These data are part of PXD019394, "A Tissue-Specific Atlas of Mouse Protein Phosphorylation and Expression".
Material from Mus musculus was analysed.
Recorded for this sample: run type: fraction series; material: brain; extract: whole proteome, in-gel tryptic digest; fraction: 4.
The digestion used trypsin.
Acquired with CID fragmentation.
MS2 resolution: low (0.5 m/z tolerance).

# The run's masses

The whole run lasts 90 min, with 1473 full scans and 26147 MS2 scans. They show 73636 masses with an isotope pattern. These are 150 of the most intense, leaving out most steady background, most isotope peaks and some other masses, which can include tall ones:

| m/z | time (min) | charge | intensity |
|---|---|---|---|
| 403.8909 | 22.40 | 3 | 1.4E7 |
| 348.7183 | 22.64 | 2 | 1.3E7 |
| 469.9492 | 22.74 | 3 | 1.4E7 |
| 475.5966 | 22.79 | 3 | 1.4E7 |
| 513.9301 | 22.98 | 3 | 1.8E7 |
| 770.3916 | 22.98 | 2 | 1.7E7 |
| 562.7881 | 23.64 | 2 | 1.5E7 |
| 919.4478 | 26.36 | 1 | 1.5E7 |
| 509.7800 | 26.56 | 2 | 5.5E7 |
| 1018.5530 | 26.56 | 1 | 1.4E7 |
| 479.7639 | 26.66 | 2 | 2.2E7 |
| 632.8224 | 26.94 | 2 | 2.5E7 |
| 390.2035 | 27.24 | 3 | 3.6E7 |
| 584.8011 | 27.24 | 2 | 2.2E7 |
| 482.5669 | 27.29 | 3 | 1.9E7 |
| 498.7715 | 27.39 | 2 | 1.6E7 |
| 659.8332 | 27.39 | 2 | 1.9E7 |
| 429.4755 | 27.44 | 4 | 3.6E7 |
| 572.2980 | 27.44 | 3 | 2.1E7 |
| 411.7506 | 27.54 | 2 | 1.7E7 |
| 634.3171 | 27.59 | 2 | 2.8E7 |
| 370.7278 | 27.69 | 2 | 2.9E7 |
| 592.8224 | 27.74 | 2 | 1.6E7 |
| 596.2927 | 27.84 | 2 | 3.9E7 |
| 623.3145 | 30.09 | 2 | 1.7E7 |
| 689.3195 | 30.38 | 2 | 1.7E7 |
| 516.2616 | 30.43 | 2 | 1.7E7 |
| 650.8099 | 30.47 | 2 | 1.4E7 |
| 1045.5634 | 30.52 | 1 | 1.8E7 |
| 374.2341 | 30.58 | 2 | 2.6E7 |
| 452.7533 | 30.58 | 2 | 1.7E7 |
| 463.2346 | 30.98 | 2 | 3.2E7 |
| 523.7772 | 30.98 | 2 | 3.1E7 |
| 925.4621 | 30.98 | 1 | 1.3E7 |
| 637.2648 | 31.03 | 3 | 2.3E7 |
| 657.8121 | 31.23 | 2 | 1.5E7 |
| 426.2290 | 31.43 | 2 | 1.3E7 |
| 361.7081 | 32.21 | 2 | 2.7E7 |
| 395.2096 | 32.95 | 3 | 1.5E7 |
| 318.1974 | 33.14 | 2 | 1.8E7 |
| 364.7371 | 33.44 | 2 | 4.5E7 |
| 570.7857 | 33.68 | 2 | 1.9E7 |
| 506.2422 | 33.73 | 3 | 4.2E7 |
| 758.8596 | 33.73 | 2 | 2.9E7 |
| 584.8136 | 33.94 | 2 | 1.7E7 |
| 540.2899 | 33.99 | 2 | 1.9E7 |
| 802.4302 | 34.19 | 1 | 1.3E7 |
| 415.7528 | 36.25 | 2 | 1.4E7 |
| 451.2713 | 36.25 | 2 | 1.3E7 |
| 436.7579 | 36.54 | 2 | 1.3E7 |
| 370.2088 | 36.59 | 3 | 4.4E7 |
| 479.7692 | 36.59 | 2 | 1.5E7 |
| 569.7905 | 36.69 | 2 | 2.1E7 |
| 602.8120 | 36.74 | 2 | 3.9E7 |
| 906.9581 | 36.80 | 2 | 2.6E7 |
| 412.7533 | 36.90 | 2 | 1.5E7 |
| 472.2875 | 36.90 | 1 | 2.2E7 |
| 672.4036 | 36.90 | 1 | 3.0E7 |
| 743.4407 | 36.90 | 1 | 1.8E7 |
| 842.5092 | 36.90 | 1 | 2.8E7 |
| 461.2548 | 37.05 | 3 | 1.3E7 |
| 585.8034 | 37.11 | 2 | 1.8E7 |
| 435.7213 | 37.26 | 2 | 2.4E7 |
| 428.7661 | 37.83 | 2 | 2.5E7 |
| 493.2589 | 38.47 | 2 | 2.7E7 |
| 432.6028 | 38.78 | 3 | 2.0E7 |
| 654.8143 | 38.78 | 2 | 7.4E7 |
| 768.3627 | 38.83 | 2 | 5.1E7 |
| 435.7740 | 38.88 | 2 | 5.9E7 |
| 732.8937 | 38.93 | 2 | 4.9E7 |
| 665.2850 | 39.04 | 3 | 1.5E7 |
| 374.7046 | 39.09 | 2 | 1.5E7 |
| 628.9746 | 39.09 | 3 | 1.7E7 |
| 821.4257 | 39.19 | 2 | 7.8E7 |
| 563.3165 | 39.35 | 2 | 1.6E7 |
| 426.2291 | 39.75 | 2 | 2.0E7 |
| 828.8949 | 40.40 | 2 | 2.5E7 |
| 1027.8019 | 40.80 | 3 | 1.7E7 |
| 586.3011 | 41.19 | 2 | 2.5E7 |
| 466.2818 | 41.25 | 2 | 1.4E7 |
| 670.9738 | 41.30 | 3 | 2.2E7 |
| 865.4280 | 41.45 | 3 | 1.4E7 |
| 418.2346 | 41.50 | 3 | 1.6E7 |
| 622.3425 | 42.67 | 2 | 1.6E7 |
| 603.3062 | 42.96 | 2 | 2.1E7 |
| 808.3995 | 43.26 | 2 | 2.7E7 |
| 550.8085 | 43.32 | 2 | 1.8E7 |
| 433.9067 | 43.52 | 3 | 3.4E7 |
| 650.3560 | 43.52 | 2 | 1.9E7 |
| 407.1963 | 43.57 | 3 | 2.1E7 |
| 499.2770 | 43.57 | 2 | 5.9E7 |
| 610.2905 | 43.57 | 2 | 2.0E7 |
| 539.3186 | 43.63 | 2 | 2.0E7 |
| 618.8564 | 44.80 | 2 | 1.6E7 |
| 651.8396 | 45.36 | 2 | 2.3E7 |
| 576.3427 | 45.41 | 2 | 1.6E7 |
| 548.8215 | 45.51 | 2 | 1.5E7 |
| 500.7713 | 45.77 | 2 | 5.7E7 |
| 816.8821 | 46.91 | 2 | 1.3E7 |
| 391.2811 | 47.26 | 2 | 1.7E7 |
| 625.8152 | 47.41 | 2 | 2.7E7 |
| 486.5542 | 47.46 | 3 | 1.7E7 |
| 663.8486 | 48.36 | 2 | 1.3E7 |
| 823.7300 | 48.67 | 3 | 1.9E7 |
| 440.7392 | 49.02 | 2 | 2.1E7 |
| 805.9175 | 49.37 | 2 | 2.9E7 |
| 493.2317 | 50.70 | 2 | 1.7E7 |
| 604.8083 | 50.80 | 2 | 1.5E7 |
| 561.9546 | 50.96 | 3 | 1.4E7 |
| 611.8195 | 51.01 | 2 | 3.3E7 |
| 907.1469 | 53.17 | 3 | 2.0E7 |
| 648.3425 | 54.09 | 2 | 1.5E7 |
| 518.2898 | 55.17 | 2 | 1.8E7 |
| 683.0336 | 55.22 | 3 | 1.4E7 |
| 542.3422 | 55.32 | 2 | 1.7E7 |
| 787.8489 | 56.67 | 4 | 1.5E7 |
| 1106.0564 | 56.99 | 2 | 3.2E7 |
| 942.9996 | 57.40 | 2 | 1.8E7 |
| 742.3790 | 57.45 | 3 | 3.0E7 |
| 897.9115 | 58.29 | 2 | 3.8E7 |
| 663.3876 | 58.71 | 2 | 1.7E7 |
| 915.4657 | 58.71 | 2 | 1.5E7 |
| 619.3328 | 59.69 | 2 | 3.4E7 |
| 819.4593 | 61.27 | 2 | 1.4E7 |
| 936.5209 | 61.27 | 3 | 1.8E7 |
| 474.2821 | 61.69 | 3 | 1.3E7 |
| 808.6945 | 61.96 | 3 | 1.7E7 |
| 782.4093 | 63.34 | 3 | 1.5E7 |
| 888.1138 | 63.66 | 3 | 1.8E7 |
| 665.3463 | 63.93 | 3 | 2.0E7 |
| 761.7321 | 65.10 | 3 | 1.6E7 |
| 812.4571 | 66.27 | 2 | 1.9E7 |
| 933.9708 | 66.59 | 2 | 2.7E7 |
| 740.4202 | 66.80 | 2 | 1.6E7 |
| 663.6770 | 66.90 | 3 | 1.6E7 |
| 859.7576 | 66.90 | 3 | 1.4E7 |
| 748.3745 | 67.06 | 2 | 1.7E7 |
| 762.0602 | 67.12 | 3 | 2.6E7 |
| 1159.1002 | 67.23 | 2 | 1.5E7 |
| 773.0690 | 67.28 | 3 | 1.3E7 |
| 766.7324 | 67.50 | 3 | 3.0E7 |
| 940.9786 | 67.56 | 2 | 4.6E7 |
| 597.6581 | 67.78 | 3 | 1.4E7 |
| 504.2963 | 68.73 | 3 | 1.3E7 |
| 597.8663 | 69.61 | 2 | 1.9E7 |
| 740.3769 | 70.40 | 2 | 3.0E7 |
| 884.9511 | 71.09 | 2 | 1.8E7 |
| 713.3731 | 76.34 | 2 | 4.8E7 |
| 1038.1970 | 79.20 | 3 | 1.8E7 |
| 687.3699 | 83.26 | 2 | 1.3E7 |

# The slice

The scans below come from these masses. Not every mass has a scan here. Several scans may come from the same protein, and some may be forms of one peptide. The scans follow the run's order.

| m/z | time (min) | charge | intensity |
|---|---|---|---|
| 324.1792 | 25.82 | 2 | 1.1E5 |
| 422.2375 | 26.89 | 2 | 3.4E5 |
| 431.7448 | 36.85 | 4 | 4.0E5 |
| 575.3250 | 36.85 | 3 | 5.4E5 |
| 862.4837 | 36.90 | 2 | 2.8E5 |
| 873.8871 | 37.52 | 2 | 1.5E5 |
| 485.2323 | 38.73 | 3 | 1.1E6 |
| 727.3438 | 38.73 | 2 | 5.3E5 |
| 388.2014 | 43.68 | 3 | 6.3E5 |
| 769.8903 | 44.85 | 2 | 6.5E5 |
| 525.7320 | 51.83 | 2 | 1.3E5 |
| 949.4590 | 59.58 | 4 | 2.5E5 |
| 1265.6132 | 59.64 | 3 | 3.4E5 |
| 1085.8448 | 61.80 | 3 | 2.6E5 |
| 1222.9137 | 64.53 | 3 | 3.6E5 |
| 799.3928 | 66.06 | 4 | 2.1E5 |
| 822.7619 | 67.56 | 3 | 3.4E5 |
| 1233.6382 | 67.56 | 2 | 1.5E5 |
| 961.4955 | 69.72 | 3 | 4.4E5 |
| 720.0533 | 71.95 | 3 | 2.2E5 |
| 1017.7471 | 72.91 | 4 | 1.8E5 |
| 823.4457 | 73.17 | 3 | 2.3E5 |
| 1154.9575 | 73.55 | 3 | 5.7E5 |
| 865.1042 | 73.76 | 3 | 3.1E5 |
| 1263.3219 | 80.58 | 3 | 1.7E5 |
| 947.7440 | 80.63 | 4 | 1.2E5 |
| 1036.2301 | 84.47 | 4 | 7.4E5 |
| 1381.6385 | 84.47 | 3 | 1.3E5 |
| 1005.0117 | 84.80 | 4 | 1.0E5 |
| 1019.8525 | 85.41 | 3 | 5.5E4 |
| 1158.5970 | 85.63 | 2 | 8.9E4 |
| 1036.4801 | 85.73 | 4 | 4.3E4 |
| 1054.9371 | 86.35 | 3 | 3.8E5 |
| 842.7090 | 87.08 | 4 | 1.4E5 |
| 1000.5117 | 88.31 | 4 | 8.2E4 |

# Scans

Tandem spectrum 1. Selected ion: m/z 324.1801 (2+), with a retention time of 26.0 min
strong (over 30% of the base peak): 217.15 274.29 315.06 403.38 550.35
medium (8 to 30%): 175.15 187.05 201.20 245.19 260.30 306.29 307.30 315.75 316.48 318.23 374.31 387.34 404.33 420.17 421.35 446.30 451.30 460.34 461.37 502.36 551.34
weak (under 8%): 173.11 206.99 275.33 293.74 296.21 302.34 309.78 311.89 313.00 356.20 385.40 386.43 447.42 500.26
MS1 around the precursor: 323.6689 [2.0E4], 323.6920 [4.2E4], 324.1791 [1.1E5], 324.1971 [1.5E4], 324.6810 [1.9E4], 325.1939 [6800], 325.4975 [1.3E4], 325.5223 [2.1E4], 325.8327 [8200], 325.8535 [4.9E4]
Explained peaks: 201.20 [y2-NH3] | 217.15 [a2] | 245.19 [b2] | 315.06 [prec-H2O(2+)] | 385.40 [y5-H2O] | 386.43 [y5-NH3] | 403.38 [y5] | 404.33 [y5+i] | 500.26 [y6]
Top hit: FPAGGAK, 90%
Protein: Uncharacterized protein (4632427I20Rik, Q3V1I2)

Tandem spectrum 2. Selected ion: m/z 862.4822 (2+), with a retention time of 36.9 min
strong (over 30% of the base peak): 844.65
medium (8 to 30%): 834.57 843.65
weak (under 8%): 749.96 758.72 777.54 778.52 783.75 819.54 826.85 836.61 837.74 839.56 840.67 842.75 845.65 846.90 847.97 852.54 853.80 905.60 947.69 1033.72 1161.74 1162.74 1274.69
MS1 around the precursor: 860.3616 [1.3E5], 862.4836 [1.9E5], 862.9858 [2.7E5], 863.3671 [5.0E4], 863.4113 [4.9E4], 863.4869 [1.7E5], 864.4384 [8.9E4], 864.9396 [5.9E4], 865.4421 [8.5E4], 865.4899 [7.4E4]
Explained peaks: 777.54 [y6] | 778.52 [y6+i] | 819.54 [b7] | 1161.74 [y9] | 1162.74 [y9+i] | 1274.69 [y10]
Top hit: AHQILQQKPTQYLR, 90%
Protein: 1-phosphatidylinositol 4,5-bisphosphate phosphodiesterase eta-2 (Plch2, A2AP18)

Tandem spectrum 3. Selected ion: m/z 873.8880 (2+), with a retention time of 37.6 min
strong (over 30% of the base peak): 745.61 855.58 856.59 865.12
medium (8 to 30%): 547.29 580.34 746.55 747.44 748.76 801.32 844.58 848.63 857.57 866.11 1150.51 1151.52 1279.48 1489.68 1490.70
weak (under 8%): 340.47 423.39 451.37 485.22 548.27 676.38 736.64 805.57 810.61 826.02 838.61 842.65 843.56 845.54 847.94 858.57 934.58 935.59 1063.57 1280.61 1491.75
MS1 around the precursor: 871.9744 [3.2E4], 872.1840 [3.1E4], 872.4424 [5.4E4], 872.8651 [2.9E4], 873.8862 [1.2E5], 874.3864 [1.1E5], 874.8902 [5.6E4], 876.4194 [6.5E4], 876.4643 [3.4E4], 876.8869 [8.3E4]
Explained peaks: 451.37 [b4-NH3] | 547.29 [y5] | 548.27 [y5+i] | 580.34 [b5-NH3] | 676.38 [y6] | 745.61 [y13(2+)] | 865.12 [prec-H2O(2+)] | 934.58 [y8] | 1063.57 [y9] | 1150.51 [y10] | 1151.52 [y10+i] | 1279.48 [y11] | 1280.61 [y11+i] | 1489.68 [y13] | 1490.70 [y13+i]
Top hit: QEPIESEEEEAEATR, 99%
Protein: Histone deacetylase 4 (Hdac4, Q6NZM9)

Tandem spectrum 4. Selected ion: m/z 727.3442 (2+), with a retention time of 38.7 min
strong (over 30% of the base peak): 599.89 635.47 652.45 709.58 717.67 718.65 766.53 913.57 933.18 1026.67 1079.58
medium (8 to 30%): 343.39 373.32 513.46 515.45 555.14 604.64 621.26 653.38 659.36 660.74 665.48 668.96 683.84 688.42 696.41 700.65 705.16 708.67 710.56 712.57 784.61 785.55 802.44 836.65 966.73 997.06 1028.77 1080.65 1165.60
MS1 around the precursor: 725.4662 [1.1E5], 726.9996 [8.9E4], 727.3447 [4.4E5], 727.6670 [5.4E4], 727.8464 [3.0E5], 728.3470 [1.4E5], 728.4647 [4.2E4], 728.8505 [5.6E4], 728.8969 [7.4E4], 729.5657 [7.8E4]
Explained peaks: 599.89 [y10(2+)] | 635.47 [y11(2+)] | 652.45 [y5] | 653.38 [y5+i] | 688.42 [b7] | 718.65 [prec-H2O(2+)] | 766.53 [y6] | 785.55 [b8-NH3] | 802.44 [b8] | 913.57 [y7] | 1026.67 [y8] | 1165.60 [b11]
Top hit: SPAGDIFNPEHNR, 99%
Protein: 1-phosphatidylinositol 4,5-bisphosphate phosphodiesterase eta-2 (Plch2, A2AP18)

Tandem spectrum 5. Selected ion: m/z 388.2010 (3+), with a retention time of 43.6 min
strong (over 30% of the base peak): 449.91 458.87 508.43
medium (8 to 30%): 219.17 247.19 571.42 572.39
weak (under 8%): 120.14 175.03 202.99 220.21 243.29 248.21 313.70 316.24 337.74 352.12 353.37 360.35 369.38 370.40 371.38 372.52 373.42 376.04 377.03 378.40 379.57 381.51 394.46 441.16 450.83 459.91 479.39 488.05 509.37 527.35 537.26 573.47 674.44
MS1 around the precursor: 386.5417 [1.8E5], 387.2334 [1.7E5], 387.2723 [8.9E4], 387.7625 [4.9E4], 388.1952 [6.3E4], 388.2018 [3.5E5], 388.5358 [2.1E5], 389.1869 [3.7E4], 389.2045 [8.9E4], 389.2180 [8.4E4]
Explained peaks: 120.14 [a1] | 337.74 [y5(2+)] | 376.04 [b3] | 508.43 [y8(2+)] | 674.44 [y5]
Top hit: M(+15.99)PMIWLDLK, 35%
Protein: Tyrosine-protein phosphatase non-receptor type 23 (Ptpn23, Q6PB44), if the peptide is right

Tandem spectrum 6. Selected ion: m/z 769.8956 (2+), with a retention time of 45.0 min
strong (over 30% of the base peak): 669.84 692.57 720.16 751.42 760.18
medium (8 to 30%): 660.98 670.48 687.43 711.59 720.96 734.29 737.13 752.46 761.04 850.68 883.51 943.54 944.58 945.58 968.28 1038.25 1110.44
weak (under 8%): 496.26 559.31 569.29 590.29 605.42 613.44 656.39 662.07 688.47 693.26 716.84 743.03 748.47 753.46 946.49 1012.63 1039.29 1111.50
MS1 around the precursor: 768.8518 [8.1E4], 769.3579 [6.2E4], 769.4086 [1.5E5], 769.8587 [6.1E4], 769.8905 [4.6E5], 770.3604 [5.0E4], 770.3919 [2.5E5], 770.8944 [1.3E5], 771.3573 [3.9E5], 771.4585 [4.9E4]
Explained peaks: nothing assigned
Top hit: no reliable match

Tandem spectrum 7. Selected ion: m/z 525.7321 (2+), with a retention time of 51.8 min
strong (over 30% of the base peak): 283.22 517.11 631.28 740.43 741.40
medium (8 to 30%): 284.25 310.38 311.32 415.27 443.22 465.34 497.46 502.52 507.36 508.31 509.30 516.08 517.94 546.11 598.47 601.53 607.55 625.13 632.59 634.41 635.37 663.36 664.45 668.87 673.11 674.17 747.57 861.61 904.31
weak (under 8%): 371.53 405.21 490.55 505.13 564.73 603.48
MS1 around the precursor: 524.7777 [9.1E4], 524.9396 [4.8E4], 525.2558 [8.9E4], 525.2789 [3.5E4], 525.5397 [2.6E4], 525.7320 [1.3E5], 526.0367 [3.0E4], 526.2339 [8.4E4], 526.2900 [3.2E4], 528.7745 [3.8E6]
Explained peaks: 283.22 [a2] | 310.38 [y2] | 311.32 [b2] | 497.46 [b3] | 517.11 [prec-H2O(2+)] | 740.43 [y5]
Top hit: FYWDEYK, 80%
Protein: E3 ubiquitin-protein ligase RNF123 (Rnf123, Q5XPI3), if the peptide is right

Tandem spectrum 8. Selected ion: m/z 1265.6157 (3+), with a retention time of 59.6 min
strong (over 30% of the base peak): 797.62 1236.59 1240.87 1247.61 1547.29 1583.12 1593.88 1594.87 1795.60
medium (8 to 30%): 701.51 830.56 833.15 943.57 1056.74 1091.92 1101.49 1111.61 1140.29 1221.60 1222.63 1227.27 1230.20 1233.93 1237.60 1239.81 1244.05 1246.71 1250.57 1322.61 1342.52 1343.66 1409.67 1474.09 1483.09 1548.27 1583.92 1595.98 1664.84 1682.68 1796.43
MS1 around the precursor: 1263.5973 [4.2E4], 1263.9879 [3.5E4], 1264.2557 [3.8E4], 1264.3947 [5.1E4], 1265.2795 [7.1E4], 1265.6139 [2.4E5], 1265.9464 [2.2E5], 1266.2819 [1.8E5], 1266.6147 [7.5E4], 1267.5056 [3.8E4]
Explained peaks: 701.51 [y6] | 797.62 [y15(2+)] | 830.56 [y7] | 833.15 [y16(2+)] | 943.57 [y8] | 1056.74 [b22-H2O(2+)] | 1101.49 [b23(2+)] | 1111.61 [y10] | 1233.93 [y25(2+)] | 1236.59 [b26(2+)] | 1239.81 [b12-H2O] | 1322.61 [y12] | 1342.52 [b28(2+)] | 1409.67 [y13] | 1474.09 [b31-H2O(2+) or b31-NH3(2+)] | 1483.09 [b31(2+)] | 1547.29 [b32(2+)] | 1583.12 [b33(2+)] | 1593.88 [y15] | 1594.87 [y15+i] | 1664.84 [y16] | 1682.68 [y34(2+)]
Top hit: KGFPELALGTQDAGSEGAADDVAPSSPNPALEAPTQER with an M+1 precursor, 85%
Protein: 1-phosphatidylinositol 4,5-bisphosphate phosphodiesterase eta-2 (Plch2, A2AP18)

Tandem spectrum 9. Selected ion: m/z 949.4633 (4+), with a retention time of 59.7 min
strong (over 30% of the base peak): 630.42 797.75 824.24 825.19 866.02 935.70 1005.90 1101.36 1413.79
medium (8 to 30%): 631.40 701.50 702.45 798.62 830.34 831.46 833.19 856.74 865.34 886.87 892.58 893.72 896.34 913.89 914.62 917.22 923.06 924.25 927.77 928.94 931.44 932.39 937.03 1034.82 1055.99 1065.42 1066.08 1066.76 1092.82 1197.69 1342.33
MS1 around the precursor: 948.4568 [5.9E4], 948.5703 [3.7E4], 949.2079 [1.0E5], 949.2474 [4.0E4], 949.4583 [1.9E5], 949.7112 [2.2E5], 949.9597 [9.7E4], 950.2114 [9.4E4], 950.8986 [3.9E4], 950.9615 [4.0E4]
Explained peaks: 630.42 [y5] | 631.40 [y5+i] | 701.50 [y6] | 702.45 [y6+i] | 797.75 [y15(2+)] | 830.34 [y7] | 833.19 [y16(2+)] | 865.34 [b18(2+)] | 1065.42 [b22(2+)] | 1101.36 [b23(2+)] | 1342.33 [b28(2+)]
Top hit: KGFPELALGTQDAGSEGAADDVAPSSPNPALEAPTQER with an M+1 precursor, 50% / KGFPELALGTQDAGSEGAADDVAPSSPN(+0.98)PALEAPTQER, 5%
Either deamidation, or the instrument picked a heavier isotope.
Protein: 1-phosphatidylinositol 4,5-bisphosphate phosphodiesterase eta-2 (Plch2, A2AP18), if the peptide is right

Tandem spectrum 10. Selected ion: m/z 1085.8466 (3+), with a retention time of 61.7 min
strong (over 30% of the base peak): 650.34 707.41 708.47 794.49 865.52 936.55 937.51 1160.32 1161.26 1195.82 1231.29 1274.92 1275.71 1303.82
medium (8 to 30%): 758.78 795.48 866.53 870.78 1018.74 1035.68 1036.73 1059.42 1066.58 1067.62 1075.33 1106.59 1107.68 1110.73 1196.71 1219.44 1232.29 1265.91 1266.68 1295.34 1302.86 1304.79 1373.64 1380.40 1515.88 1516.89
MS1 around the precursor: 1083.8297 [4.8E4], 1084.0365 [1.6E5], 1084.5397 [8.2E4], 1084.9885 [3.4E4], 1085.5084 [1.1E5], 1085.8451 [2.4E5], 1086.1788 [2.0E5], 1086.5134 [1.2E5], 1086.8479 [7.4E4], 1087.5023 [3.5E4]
Explained peaks: 650.34 [y6] | 707.41 [y7] | 708.47 [y7+i] | 758.78 [y16(2+)] | 794.49 [y8] | 795.48 [y8+i] | 865.52 [y9] | 866.53 [y9+i] | 870.78 [b15(2+)] | 936.55 [y10] | 1018.74 [b18(2+)] | 1035.68 [y11] | 1036.73 [y11+i] | 1075.33 [b19(2+)] | 1106.59 [y12] | 1107.68 [y12+i] | 1110.73 [b20(2+)] | 1160.32 [b21(2+)] | 1195.82 [b22(2+)] | 1231.29 [b23(2+)] | 1265.91 [b24-H2O(2+)] | 1274.92 [b24(2+)] | 1380.40 [b27(2+)] | 1515.88 [y16] | 1516.89 [y16+i]
Top hit: FC(+57.02)QEFQHYPAM(+15.99)GGVAPQALAVAASGPGSSFR with an M+1 precursor, 60% / FC(+57.02)Q(+0.98)EFQHYPAM(+15.99)GGVAPQALAVAASGPGSSFR, 10% / FC(+57.02)QEFQ(+0.98)HYPAM(+15.99)GGVAPQALAVAASGPGSSFR, 10% / FC(+57.02)QEFQHYPAM(+15.99)GGVAPQ(+0.98)ALAVAASGPGSSFR, 5%
Protein: Pregnancy zone protein (Pzp, Q61838)

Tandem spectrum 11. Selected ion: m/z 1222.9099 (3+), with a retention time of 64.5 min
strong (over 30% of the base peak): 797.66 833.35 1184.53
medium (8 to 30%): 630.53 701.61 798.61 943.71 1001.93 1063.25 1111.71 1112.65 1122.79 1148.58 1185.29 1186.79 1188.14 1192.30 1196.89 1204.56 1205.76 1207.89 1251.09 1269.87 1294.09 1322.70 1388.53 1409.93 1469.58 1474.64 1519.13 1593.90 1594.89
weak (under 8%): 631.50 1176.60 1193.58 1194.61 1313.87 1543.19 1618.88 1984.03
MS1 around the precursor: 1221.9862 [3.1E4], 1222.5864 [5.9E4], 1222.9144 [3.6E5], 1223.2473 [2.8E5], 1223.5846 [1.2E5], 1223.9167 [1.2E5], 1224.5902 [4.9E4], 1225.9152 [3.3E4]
Explained peaks: 630.53 [y5] | 701.61 [y6] | 797.66 [y15(2+)] | 833.35 [y16(2+)] | 943.71 [y8] | 1001.93 [b21(2+)] | 1111.71 [y10] | 1112.65 [y10+i] | 1207.89 [y11-H2O] | 1322.70 [y12] | 1409.93 [y13] | 1469.58 [y30(2+)] | 1474.64 [b31-H2O(2+)] | 1519.13 [b32(2+)] | 1593.90 [y15] | 1984.03 [b21-H2O]
Top hit: GFPELALGTQDAGSEGAADDVAPSSPNPALEAPTQER with an M+1 precursor, 30% / GFPELALGTQ(+0.98)DAGSEGAADDVAPSSPNPALEAPTQER, 25% / GFPELALGTQDAGSEGAADDVAPSSPN(+0.98)PALEAPTQER, 10%
Protein: 1-phosphatidylinositol 4,5-bisphosphate phosphodiesterase eta-2 (Plch2, A2AP18), if the peptide is right

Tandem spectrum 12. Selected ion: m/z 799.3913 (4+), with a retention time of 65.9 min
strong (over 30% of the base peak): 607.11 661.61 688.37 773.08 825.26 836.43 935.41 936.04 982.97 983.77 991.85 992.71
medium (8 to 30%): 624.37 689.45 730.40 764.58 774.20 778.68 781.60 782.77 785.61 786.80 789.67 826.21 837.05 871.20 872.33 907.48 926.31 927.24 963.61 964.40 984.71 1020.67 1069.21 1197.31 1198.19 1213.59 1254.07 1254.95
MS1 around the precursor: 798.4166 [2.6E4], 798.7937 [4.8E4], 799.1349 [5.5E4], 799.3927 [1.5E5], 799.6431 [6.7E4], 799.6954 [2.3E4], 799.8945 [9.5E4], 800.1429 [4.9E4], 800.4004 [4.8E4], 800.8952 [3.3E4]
Explained peaks: 624.37 [b5-H2O] | 661.61 [b18(3+)] | 688.37 [y5] | 689.45 [y5+i] | 773.08 [b14(2+)] | 836.43 [b23(3+)] | 871.20 [b16(2+)] | 872.33 [y7] | 935.41 [y16(2+) or b17(2+)] | 991.85 [b18(2+)] | 1213.59 [y10] | 1254.07 [b23(2+)]
Top hit: QTQFHGSEGRPTAFPVQLPEN(+0.98)ALPWDDR, 25% / QTQFHGSEGRPTAFPVQLPENALPWDDR with an M+1 precursor, 15% / Q(+0.98)TQFHGSEGRPTAFPVQLPENALPWDDR, 15% / QTQ(+0.98)FHGSEGRPTAFPVQLPENALPWDDR, 15%
Protein: Elongator complex protein 1 (Elp1, Q7TT37), if the peptide is right

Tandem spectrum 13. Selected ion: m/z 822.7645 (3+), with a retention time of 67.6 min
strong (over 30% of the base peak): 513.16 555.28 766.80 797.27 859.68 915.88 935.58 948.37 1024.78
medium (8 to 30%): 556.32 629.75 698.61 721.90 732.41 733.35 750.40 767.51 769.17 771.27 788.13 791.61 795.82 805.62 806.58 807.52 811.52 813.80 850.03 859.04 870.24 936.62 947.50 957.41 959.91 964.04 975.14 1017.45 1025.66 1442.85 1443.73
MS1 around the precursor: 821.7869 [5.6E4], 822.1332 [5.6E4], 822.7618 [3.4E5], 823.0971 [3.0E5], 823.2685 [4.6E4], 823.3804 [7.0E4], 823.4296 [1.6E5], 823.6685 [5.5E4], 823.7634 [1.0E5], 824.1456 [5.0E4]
Explained peaks: 513.16 [y10(2+)] | 555.28 [y5] | 556.32 [y5+i] | 629.75 [b11(2+)] | 721.90 [b13(2+)] | 732.41 [b6-H2O] | 750.40 [b6] | 766.80 [y15(2+)] | 807.52 [b7] | 859.04 [y17(2+)] | 915.88 [y18(2+)] | 935.58 [b8] | 936.62 [b8+i] | 947.50 [b18-H2O(2+)] | 1024.78 [y10] | 1025.66 [y10+i] | 1442.85 [b13]
Top hit: SIC(+57.02)YLLGQPEPLAPGTTLPAPDR, 90%
Protein: E3 ubiquitin-protein ligase RNF123 (Rnf123, Q5XPI3)

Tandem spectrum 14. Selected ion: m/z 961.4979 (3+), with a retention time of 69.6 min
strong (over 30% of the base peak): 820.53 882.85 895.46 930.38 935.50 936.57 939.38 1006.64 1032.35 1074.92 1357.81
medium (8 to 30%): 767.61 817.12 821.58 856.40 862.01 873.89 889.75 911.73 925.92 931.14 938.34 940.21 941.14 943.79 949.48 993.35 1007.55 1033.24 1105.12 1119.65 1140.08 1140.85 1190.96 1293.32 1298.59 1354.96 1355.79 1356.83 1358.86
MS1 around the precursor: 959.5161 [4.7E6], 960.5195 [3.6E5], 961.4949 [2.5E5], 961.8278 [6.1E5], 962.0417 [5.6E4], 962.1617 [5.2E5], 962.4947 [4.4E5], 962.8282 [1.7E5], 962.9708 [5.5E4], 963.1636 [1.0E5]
Explained peaks: 767.61 [b15-H2O(2+)] | 817.12 [b16-H2O(2+)] | 820.53 [y6] | 821.58 [y6+i] | 882.85 [b17(2+)] | 935.50 [y7] | 936.57 [y7+i] | 939.38 [b18(2+)] | 1006.64 [y8] | 1007.55 [y8+i] | 1032.35 [b20(2+)] | 1119.65 [y9] | 1298.59 [b24(2+)] | 1354.96 [b25(2+)]
Top hit: LLVHGPTSETEQATSVLLADPC(+57.02)FQLR, 60%
Protein: E3 ubiquitin-protein ligase RNF123 (Rnf123, Q5XPI3), if the peptide is right

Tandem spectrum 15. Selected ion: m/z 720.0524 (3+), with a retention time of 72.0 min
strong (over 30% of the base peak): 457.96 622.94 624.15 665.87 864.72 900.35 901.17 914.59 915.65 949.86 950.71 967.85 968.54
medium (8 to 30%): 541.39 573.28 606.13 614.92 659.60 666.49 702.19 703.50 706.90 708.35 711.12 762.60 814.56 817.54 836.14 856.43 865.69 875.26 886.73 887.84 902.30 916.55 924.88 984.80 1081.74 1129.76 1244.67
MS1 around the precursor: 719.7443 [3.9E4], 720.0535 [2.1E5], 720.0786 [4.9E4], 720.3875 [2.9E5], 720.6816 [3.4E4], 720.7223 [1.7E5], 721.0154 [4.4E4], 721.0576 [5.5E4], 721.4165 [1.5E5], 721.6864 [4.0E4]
Explained peaks: 457.96 [y8(2+)] | 573.28 [y5] | 622.94 [b11(2+)] | 665.87 [y18(3+)] | 703.50 [y6-NH3] | 711.12 [b13-H2O(2+)] | 762.60 [y13(2+)] | 817.54 [y7] | 836.14 [y14(2+)] | 864.72 [y15(2+)] | 886.73 [b16(2+)] | 900.35 [y16(2+)] | 914.59 [y8] | 915.65 [y8+i] | 949.86 [y17(2+)] | 1129.76 [b10] | 1244.67 [b11]
Top hit: YPVAGFRPLQDPPFADLVR, 99%
Protein: E3 ubiquitin-protein ligase RNF123 (Rnf123, Q5XPI3)

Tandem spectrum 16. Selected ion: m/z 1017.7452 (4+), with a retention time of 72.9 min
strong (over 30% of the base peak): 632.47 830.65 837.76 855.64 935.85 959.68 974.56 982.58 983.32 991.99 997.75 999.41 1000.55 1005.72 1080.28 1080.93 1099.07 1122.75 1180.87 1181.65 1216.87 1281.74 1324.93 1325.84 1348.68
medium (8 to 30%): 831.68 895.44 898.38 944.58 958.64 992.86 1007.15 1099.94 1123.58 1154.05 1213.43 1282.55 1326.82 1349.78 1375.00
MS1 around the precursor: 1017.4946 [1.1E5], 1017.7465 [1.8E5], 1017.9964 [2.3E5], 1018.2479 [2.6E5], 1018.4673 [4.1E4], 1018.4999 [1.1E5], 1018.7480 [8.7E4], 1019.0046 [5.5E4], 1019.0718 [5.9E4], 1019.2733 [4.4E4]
Explained peaks: 830.65 [y8] | 831.68 [y8+i] | 959.68 [y9] | 1080.28 [b27(3+) or y28(3+)] | 1099.07 [y19(2+)] | 1122.75 [y10] | 1123.58 [y10+i] | 1154.05 [b20(2+)] | 1180.87 [y20(2+)] | 1281.74 [y22(2+)] | 1375.00 [y24(2+)]
Top hit: LYRPDSPQYQAVSMAYGEHLMQEHLYEPAGLVFAR with an M+1 precursor, 30%
Protein: Elongator complex protein 1 (Elp1, Q7TT37), if the peptide is right

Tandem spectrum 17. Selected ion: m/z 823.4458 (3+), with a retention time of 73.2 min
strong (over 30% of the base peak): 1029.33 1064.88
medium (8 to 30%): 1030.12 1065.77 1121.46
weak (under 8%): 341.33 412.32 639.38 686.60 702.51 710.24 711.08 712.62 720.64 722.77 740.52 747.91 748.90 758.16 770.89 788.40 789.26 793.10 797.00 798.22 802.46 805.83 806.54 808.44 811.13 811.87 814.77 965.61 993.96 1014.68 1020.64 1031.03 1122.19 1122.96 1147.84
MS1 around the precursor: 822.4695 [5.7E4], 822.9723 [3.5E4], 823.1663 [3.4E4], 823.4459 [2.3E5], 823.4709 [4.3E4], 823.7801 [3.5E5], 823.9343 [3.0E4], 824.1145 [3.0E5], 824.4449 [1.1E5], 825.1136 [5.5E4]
Explained peaks: 341.33 [b3] | 412.32 [b4] | 686.60 [y5] | 710.24 [y17(3+)] | 747.91 [y18(3+)] | 1029.33 [y16(2+)] | 1064.88 [y17(2+)] | 1121.46 [y18(2+)]
Top hit: NLLAPYEQRPWAQTNWILVR, 90%
Protein: E3 ubiquitin-protein ligase RNF123 (Rnf123, Q5XPI3)

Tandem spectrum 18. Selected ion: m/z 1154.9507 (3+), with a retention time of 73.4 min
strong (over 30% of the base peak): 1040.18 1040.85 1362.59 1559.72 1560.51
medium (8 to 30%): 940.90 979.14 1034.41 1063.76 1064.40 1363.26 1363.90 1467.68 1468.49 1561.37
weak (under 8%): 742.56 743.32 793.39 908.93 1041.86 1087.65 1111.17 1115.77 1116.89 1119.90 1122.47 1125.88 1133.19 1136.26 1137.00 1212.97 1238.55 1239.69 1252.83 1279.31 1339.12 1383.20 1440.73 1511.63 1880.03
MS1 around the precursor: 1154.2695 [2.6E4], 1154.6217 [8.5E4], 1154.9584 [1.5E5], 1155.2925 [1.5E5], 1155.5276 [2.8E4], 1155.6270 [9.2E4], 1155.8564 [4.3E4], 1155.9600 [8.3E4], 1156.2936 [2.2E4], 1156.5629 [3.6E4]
Explained peaks: nothing assigned
Top hit: no reliable match

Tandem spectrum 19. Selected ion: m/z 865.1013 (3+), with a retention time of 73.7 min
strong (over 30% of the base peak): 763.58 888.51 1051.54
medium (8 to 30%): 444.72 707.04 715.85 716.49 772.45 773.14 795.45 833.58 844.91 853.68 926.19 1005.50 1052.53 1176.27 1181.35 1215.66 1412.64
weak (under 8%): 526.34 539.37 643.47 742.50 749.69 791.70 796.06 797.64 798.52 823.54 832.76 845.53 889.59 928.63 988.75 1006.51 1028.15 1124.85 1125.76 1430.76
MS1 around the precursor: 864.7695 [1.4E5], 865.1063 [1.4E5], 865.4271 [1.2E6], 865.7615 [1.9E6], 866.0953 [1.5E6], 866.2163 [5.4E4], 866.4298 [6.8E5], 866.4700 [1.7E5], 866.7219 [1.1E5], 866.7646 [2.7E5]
Explained peaks: 539.37 [b5] | 643.47 [y6] | 716.49 [b7-NH3] | 742.50 [y7] | 797.64 [b14(2+)] | 832.76 [b15(2+)] | 926.19 [b16(2+)] | 928.63 [y8] | 1124.85 [b20(2+)] | 1176.27 [y21(2+)] | 1181.35 [b21(2+)]
Top hit: KLPEAPPSEEEEQEAWVNALLGR with an M+1 precursor, 45% / KLPEAPPSEEEEQ(+0.98)EAWVNALLGR, 40%
Either deamidation, or the instrument picked a heavier isotope.
Protein: Testis-expressed protein 2 (Tex2, Q6ZPJ0), if the peptide is right

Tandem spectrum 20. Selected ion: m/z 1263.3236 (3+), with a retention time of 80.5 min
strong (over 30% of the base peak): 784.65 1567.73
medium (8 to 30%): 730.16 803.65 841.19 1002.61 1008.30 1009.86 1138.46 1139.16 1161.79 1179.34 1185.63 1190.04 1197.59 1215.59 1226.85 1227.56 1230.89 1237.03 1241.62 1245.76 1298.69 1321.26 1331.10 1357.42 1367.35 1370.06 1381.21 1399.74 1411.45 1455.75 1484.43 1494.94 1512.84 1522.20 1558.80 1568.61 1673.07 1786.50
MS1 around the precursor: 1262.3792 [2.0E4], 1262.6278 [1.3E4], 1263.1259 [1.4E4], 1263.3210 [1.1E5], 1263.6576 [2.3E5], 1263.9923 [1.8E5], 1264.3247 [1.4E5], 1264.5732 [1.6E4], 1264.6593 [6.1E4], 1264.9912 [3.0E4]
Explained peaks: 784.65 [y17(2+)] | 841.19 [y18(2+)] | 1002.61 [y10] | 1197.59 [b12-H2O] | 1215.59 [b12] | 1241.62 [y13] | 1245.76 [b25(2+)] | 1298.69 [y14] | 1331.10 [y28(2+)] | 1381.21 [y29(2+)] | 1399.74 [y15 or b14] | 1484.43 [b32-H2O(2+)] | 1512.84 [b15] | 1522.20 [b33(2+)] | 1558.80 [y32-H2O(2+)] | 1567.73 [y17] | 1568.61 [y17+i] | 1673.07 [y34(2+)]
Top hit: EGSVAPLPLYTSPSLPNITLGLPATGPAAGAAGQQDAER, 90%
Protein: Histone deacetylase 4 (Hdac4, Q6NZM9)

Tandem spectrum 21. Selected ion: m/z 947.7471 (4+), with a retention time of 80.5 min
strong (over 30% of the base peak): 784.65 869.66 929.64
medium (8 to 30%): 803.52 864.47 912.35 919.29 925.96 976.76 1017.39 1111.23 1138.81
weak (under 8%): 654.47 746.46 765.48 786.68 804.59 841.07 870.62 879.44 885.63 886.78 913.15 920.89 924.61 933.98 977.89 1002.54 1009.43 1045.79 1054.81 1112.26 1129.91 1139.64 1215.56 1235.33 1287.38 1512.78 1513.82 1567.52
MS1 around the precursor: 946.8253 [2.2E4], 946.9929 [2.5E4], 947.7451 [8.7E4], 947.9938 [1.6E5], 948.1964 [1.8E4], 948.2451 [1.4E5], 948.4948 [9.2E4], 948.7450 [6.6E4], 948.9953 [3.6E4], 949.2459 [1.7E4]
The same neutral mass as scan 20, at another charge and at about the same time. The peaks in common include scan 20's b12, b15, y10, y17(2+) and y18(2+).
Explained peaks: 654.47 [b7] | 746.46 [y6] | 784.65 [y17(2+)] | 803.52 [y7] | 804.59 [y7+i] | 841.07 [y18(2+)] | 864.47 [b9] | 869.66 [y19(2+)] | 919.29 [b18(2+)] | 925.96 [y20(2+)] | 976.76 [y21(2+)] | 1002.54 [y10] | 1017.39 [b20-H2O(2+)] | 1045.79 [b21-H2O(2+)] | 1054.81 [b21(2+)] | 1111.23 [b22(2+)] | 1138.81 [y24(2+)] | 1215.56 [b12] | 1287.38 [y27(2+)] | 1512.78 [b15] | 1513.82 [b15+i]
Top hit: EGSVAPLPLYTSPSLPNITLGLPATGPAAGAAGQQDAER, 90%
Protein: Histone deacetylase 4 (Hdac4, Q6NZM9)

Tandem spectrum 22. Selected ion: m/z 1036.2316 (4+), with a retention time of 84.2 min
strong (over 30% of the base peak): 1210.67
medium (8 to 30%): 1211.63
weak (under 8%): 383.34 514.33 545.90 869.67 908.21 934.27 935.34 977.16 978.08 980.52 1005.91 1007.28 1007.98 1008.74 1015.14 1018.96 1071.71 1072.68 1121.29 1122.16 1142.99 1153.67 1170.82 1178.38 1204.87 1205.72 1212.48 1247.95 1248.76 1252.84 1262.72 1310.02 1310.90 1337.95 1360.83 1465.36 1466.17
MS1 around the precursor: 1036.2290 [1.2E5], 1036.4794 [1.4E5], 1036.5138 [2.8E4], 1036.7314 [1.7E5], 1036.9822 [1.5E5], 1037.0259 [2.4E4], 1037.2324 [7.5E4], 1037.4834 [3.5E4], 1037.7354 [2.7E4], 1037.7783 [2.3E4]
Explained peaks: 1121.29 [y18(2+)] | 1170.82 [y19(2+)] | 1210.67 [y31(3+)] | 1247.95 [y32(3+)] | 1310.90 [b12]
Top hit: LTWIPGDDNNSPITDYVVQFEEDQFQPGVWHDHSR, 90%
Protein: Neurofascin (Nfasc, Q810U3)

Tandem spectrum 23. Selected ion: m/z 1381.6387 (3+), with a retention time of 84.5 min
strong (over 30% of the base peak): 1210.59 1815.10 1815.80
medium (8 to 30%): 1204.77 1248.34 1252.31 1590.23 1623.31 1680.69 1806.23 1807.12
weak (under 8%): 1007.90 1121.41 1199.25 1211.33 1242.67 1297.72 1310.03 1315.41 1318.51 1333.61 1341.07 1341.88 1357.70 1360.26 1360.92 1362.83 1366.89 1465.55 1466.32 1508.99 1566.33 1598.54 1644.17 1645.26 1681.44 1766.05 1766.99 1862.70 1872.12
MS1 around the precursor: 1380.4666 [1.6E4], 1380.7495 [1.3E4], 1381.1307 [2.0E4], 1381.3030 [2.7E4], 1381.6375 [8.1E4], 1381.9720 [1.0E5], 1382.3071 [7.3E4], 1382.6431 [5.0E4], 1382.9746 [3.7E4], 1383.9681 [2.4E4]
Explained peaks: 1007.90 [y16(2+)] | 1121.41 [y18(2+)] | 1204.77 [y31-H2O(3+)] | 1210.59 [y31(3+)] | 1248.34 [y32(3+)] | 1252.31 [y20(2+)] | 1310.03 [y21(2+)] | 1360.92 [y22(2+)] | 1566.33 [y26(2+)] | 1623.31 [y27(2+)] | 1680.69 [y28(2+)] | 1806.23 [b31-H2O(2+) or y31-H2O(2+)] | 1815.10 [y31(2+) or b31(2+)] | 1872.12 [y32(2+)]
Top hit: LTWIPGDDNNSPITDYVVQFEEDQFQ(+0.98)PGVWHDHSR, 30% / LTWIPGDDNNSPITDYVVQFEEDQ(+0.98)FQPGVWHDHSR, 30% / LTWIPGDDNNSPITDYVVQ(+0.98)FEEDQFQPGVWHDHSR, 10%
The doubt is over which residue is modified.
Protein: Neurofascin (Nfasc, Q810U3), if the peptide is right

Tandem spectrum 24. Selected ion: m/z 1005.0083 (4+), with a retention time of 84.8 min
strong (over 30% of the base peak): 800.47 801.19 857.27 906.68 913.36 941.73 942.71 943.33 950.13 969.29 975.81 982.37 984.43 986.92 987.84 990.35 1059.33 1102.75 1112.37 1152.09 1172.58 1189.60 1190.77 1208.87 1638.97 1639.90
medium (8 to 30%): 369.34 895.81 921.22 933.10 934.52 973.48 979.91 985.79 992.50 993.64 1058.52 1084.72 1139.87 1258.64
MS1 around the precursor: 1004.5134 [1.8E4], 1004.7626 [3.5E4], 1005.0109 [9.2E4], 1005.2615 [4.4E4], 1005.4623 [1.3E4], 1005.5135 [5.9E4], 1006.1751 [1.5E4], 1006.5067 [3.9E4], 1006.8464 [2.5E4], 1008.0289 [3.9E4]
Explained peaks: 913.36 [y18(2+)] | 984.43 [b19-H2O(2+)] | 986.92 [y19(2+)] | 1059.33 [y21(2+)] | 1102.75 [y22(2+)] | 1152.09 [y23(2+)] | 1172.58 [b11-NH3] | 1189.60 [b11] | 1208.87 [y24(2+)] | 1258.64 [y25(2+) or a12]
Top hit: TVVM(+15.99)PIANEFAPDVVLVSSGFDAVEGHPTPLGGYNLSAK with an M+2 precursor, 80%
Protein: Histone deacetylase 4 (Hdac4, Q6NZM9), if the peptide is right

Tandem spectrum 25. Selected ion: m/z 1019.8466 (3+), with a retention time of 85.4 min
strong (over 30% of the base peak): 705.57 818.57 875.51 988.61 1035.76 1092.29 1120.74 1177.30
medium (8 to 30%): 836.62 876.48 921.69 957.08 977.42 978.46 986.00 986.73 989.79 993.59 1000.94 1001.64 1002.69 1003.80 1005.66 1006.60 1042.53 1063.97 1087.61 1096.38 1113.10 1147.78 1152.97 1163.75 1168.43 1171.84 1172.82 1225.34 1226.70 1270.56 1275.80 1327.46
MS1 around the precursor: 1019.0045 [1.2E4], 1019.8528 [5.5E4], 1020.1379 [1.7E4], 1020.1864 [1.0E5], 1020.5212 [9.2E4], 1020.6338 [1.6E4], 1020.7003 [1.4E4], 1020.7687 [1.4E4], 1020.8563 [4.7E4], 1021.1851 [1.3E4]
Explained peaks: 705.57 [y6] | 818.57 [y7] | 875.51 [y8] | 876.48 [y8+i] | 921.69 [b17(2+)] | 986.00 [b18(2+)] | 988.61 [y9] | 989.79 [y9+i] | 1035.76 [b19(2+)] | 1042.53 [b10] | 1087.61 [y10] | 1092.29 [b20(2+)] | 1120.74 [b21(2+)] | 1168.43 [b22-H2O(2+)] | 1177.30 [b22(2+)] | 1270.56 [b12]
Top hit: DSVLGDRGEIIDPFVEVEVIGLPVDC(+57.02)SK, 90%
Protein: 1-phosphatidylinositol 4,5-bisphosphate phosphodiesterase eta-2 (Plch2, A2AP18)

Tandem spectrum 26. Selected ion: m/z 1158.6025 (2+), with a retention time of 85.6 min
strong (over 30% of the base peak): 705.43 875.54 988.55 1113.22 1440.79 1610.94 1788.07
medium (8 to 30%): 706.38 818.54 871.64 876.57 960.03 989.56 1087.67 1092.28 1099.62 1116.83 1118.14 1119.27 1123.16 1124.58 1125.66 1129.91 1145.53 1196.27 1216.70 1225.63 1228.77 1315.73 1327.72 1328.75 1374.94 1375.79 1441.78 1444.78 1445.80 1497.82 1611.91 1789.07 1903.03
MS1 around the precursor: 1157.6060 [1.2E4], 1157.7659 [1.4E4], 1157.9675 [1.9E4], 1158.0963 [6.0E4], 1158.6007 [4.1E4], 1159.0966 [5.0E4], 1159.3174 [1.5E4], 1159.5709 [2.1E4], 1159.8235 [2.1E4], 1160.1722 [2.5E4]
Explained peaks: 705.43 [y6] | 706.38 [y6+i] | 818.54 [y7] | 871.64 [b8] | 875.54 [y8] | 876.57 [y8+i] | 988.55 [y9] | 989.56 [y9+i] | 1087.67 [y10] | 1099.62 [b10] | 1129.91 [y20(2+)] | 1216.70 [y11] | 1228.77 [b11] | 1315.73 [y12] | 1327.72 [b12] | 1328.75 [b12+i] | 1440.79 [b13] | 1441.78 [b13+i] | 1444.78 [y13] | 1445.80 [y13+i] | 1497.82 [b14] | 1610.94 [b15] | 1611.91 [b15+i] | 1788.07 [y16] | 1903.03 [y17]
Top hit: GEIIDPFVEVEVIGLPVDC(+57.02)SK with an M+1 precursor, 99%
Protein: 1-phosphatidylinositol 4,5-bisphosphate phosphodiesterase eta-2 (Plch2, A2AP18)

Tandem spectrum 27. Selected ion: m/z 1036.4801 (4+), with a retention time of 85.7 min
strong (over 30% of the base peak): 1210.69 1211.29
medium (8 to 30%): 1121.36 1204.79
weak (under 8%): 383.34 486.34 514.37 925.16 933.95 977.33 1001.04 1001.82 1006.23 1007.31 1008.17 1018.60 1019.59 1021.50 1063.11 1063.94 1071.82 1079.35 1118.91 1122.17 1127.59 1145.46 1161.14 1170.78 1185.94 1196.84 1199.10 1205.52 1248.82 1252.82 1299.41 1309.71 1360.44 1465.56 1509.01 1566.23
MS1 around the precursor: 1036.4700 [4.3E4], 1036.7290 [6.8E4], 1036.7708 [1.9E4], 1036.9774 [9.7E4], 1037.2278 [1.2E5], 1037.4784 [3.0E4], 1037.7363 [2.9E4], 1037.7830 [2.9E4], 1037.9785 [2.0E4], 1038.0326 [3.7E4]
Explained peaks: 486.34 [a4] | 933.95 [y15(2+)] | 1063.11 [y17-H2O(2+)] | 1121.36 [y18(2+)] | 1204.79 [y31-H2O(3+)] | 1210.69 [y31(3+)] | 1252.82 [y20(2+)] | 1465.56 [y24(2+)] | 1566.23 [y26(2+)]
Top hit: LTWIPGDDNNSPITDYVVQ(+0.98)FEEDQFQPGVWHDHSR, 35% / LTWIPGDDNNSPITDYVVQFEEDQFQPGVWHDHSR with an M+1 precursor, 20% / LTWIPGDDNN(+0.98)SPITDYVVQFEEDQFQPGVWHDHSR, 10% / LTWIPGDDNNSPITDYVVQFEEDQFQ(+0.98)PGVWHDHSR, 5%
Protein: Neurofascin (Nfasc, Q810U3), if the peptide is right

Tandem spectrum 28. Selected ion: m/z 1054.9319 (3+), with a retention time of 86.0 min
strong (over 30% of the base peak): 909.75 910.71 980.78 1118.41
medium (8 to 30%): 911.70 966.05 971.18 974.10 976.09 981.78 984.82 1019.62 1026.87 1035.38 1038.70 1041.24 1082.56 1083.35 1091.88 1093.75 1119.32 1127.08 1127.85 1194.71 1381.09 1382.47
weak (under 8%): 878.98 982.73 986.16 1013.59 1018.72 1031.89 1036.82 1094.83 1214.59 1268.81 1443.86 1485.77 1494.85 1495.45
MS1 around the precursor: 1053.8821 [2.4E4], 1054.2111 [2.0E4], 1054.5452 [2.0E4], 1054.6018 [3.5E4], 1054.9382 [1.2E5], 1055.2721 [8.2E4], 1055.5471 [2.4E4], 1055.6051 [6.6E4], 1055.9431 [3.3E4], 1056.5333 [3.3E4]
Explained peaks: 909.75 [y8] | 980.78 [y9] | 984.82 [b19(2+)] | 1019.62 [b10-H2O] | 1035.38 [b20(2+)] | 1091.88 [b21(2+)] | 1093.75 [y10] | 1094.83 [y10+i] | 1118.41 [b22-H2O(2+)] | 1127.08 [b22(2+)] | 1194.71 [y11] | 1443.86 [b14]
Top hit: KPEIAQVIASYAATGPEQLTLAPGQLILIR with an M+1 precursor, 40% / KPEIAQVIASYAATGPEQ(+0.98)LTLAPGQLILIR, 25% / KPEIAQ(+0.98)VIASYAATGPEQLTLAPGQLILIR, 15%
Protein: Intersectin-1 (Itsn1, Q9Z0R4)

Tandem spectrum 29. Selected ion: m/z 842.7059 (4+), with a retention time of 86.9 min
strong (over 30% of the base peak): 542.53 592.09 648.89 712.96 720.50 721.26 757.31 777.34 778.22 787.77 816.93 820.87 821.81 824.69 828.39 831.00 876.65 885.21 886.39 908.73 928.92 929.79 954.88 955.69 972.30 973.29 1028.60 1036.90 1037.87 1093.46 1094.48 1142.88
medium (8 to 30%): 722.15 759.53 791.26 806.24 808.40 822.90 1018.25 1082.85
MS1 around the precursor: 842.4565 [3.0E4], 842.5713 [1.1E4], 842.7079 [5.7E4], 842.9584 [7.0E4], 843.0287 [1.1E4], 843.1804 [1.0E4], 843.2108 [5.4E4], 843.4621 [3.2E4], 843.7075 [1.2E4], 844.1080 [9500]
Explained peaks: 542.53 [b10(2+)] | 592.09 [b11(2+)] | 648.89 [y18(3+) or b12(2+)] | 712.96 [b13(2+)] | 791.26 [b15-H2O(2+)] | 820.87 [y15(2+)] | 928.92 [y17(2+)] | 1036.90 [y19(2+) or y10] | 1093.46 [y20(2+)]
Top hit: SVFKPIVQIAVIESSESLDC(+57.02)Q(+0.98)LLAVTHAGVR, 45% / SVFKPIVQIAVIESSESLDC(+57.02)QLLAVTHAGVR with an M+1 precursor, 5%
Either deamidation, or the instrument picked a heavier isotope.
Protein: Nuclear pore complex protein Nup155 (Nup155, Q99P88), if the peptide is right

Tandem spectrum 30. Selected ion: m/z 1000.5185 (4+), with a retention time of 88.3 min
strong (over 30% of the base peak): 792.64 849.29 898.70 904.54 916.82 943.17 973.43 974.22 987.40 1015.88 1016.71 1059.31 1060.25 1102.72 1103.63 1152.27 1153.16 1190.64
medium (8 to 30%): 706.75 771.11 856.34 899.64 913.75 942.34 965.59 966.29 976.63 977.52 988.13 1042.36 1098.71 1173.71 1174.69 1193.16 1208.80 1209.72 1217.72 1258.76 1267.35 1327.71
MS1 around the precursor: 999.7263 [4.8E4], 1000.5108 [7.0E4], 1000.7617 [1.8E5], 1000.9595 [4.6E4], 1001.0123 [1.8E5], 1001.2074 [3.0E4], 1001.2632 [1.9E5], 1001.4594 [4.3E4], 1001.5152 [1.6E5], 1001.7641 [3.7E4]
Explained peaks: 706.75 [y21(3+) or y14(2+)] | 771.11 [y15(2+)] | 913.75 [y18(2+)] | 943.17 [y28(3+)] | 976.63 [b19-H2O(2+)] | 987.40 [y19(2+)] | 1015.88 [y20(2+) or y30(3+)] | 1059.31 [y21(2+)] | 1102.72 [y22(2+) or b10] | 1152.27 [y23(2+)] | 1173.71 [b11] | 1174.69 [b11+i] | 1190.64 [y35(3+)] | 1208.80 [y24(2+)] | 1217.72 [y12] | 1267.35 [y37(3+)]
Top hit: TVVMPIANEFAPDVVLVSSGFDAVEGHPTPLGGYNLSAK, 90%
Protein: Histone deacetylase 4 (Hdac4, Q6NZM9)

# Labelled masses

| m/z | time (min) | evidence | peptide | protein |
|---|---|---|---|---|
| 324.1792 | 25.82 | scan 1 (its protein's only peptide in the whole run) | FPAGGAK | Uncharacterized protein (Q3V1I2) (rests on one peptide) |
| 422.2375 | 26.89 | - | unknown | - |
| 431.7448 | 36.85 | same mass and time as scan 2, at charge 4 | AHQILQQKPTQYLR | Plch2 |
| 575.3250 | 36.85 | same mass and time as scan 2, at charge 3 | AHQILQQKPTQYLR | Plch2 |
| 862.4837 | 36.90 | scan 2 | AHQILQQKPTQYLR | Plch2 |
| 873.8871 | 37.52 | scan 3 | QEPIESEEEEAEATR | Hdac4 |
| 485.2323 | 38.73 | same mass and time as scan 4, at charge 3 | SPAGDIFNPEHNR | Plch2 |
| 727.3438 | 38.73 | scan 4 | SPAGDIFNPEHNR | Plch2 |
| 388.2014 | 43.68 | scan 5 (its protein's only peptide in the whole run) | M(+15.99)PMIWLDLK (only a guess) | Ptpn23, if the peptide is right (rests on one peptide) |
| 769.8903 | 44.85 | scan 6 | unknown | - |
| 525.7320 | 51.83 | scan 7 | FYWDEYK (uncertain) | Rnf123, if the peptide is right |
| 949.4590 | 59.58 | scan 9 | KGFPELALGTQDAGSEGAADDVAPSSPNPALEAPTQER with an M+1 precursor (uncertain) | Plch2, if the peptide is right |
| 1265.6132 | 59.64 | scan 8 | KGFPELALGTQDAGSEGAADDVAPSSPNPALEAPTQER with an M+1 precursor | Plch2 |
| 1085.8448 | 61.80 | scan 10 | FC(+57.02)QEFQHYPAM(+15.99)GGVAPQALAVAASGPGSSFR with an M+1 precursor (modification uncertain) | Pzp |
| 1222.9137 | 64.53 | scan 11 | GFPELALGTQDAGSEGAADDVAPSSPNPALEAPTQER with an M+1 precursor (only a guess) | Plch2, if the peptide is right |
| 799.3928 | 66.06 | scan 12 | QTQFHGSEGRPTAFPVQLPEN(+0.98)ALPWDDR (only a guess) | Elp1, if the peptide is right |
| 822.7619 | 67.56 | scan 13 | SIC(+57.02)YLLGQPEPLAPGTTLPAPDR | Rnf123 |
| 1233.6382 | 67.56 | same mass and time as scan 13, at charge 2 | SIC(+57.02)YLLGQPEPLAPGTTLPAPDR | Rnf123 |
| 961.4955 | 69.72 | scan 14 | LLVHGPTSETEQATSVLLADPC(+57.02)FQLR (uncertain) | Rnf123, if the peptide is right |
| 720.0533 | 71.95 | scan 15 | YPVAGFRPLQDPPFADLVR | Rnf123 |
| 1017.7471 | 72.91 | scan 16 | LYRPDSPQYQAVSMAYGEHLMQEHLYEPAGLVFAR with an M+1 precursor (only a guess) | Elp1, if the peptide is right |
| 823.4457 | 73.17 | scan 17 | NLLAPYEQRPWAQTNWILVR | Rnf123 |
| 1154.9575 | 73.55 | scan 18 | unknown | - |
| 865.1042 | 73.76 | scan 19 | KLPEAPPSEEEEQEAWVNALLGR with an M+1 precursor (only a guess) | Tex2, if the peptide is right |
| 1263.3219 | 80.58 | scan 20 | EGSVAPLPLYTSPSLPNITLGLPATGPAAGAAGQQDAER | Hdac4 |
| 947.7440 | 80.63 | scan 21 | EGSVAPLPLYTSPSLPNITLGLPATGPAAGAAGQQDAER | Hdac4 |
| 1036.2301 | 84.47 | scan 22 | LTWIPGDDNNSPITDYVVQFEEDQFQPGVWHDHSR | Nfasc |
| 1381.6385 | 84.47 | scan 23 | LTWIPGDDNNSPITDYVVQFEEDQFQ(+0.98)PGVWHDHSR (only a guess) | Nfasc, if the peptide is right |
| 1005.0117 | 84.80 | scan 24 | TVVM(+15.99)PIANEFAPDVVLVSSGFDAVEGHPTPLGGYNLSAK with an M+2 precursor (uncertain) | Hdac4, if the peptide is right |
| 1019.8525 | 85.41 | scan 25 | DSVLGDRGEIIDPFVEVEVIGLPVDC(+57.02)SK | Plch2 |
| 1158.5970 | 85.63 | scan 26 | GEIIDPFVEVEVIGLPVDC(+57.02)SK with an M+1 precursor | Plch2 |
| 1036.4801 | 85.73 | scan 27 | LTWIPGDDNNSPITDYVVQ(+0.98)FEEDQFQPGVWHDHSR (only a guess) | Nfasc, if the peptide is right |
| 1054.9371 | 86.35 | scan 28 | KPEIAQVIASYAATGPEQLTLAPGQLILIR with an M+1 precursor (modification uncertain) | Itsn1 |
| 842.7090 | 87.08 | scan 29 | SVFKPIVQIAVIESSESLDC(+57.02)Q(+0.98)LLAVTHAGVR (only a guess) | Nup155, if the peptide is right |
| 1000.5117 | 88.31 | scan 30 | TVVMPIANEFAPDVVLVSSGFDAVEGHPTPLGGYNLSAK | Hdac4 |

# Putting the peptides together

- Scans 2, 4, 8, 25 and 26: 5 peptides of 1-phosphatidylinositol 4,5-bisphosphate phosphodiesterase eta-2 (Plch2, A2AP18). These scans cover residues 385-397, 740-753, 856-883 and 1023-1060 of its 1501 residues. Scans 9 and 11 may belong here too.
- Scans 3, 20, 21 and 30: 3 peptides of Histone deacetylase 4 (Hdac4, Q6NZM9). These scans cover residues 336-374, 557-571 and 905-943 of its 1076 residues. Scan 24 may belong here too.
- Scans 13, 15 and 17: 3 peptides of E3 ubiquitin-protein ligase RNF123 (Rnf123, Q5XPI3). These scans cover residues 256-274, 953-972 and 1185-1207 of its 1314 residues. Scans 7 and 14 may belong here too.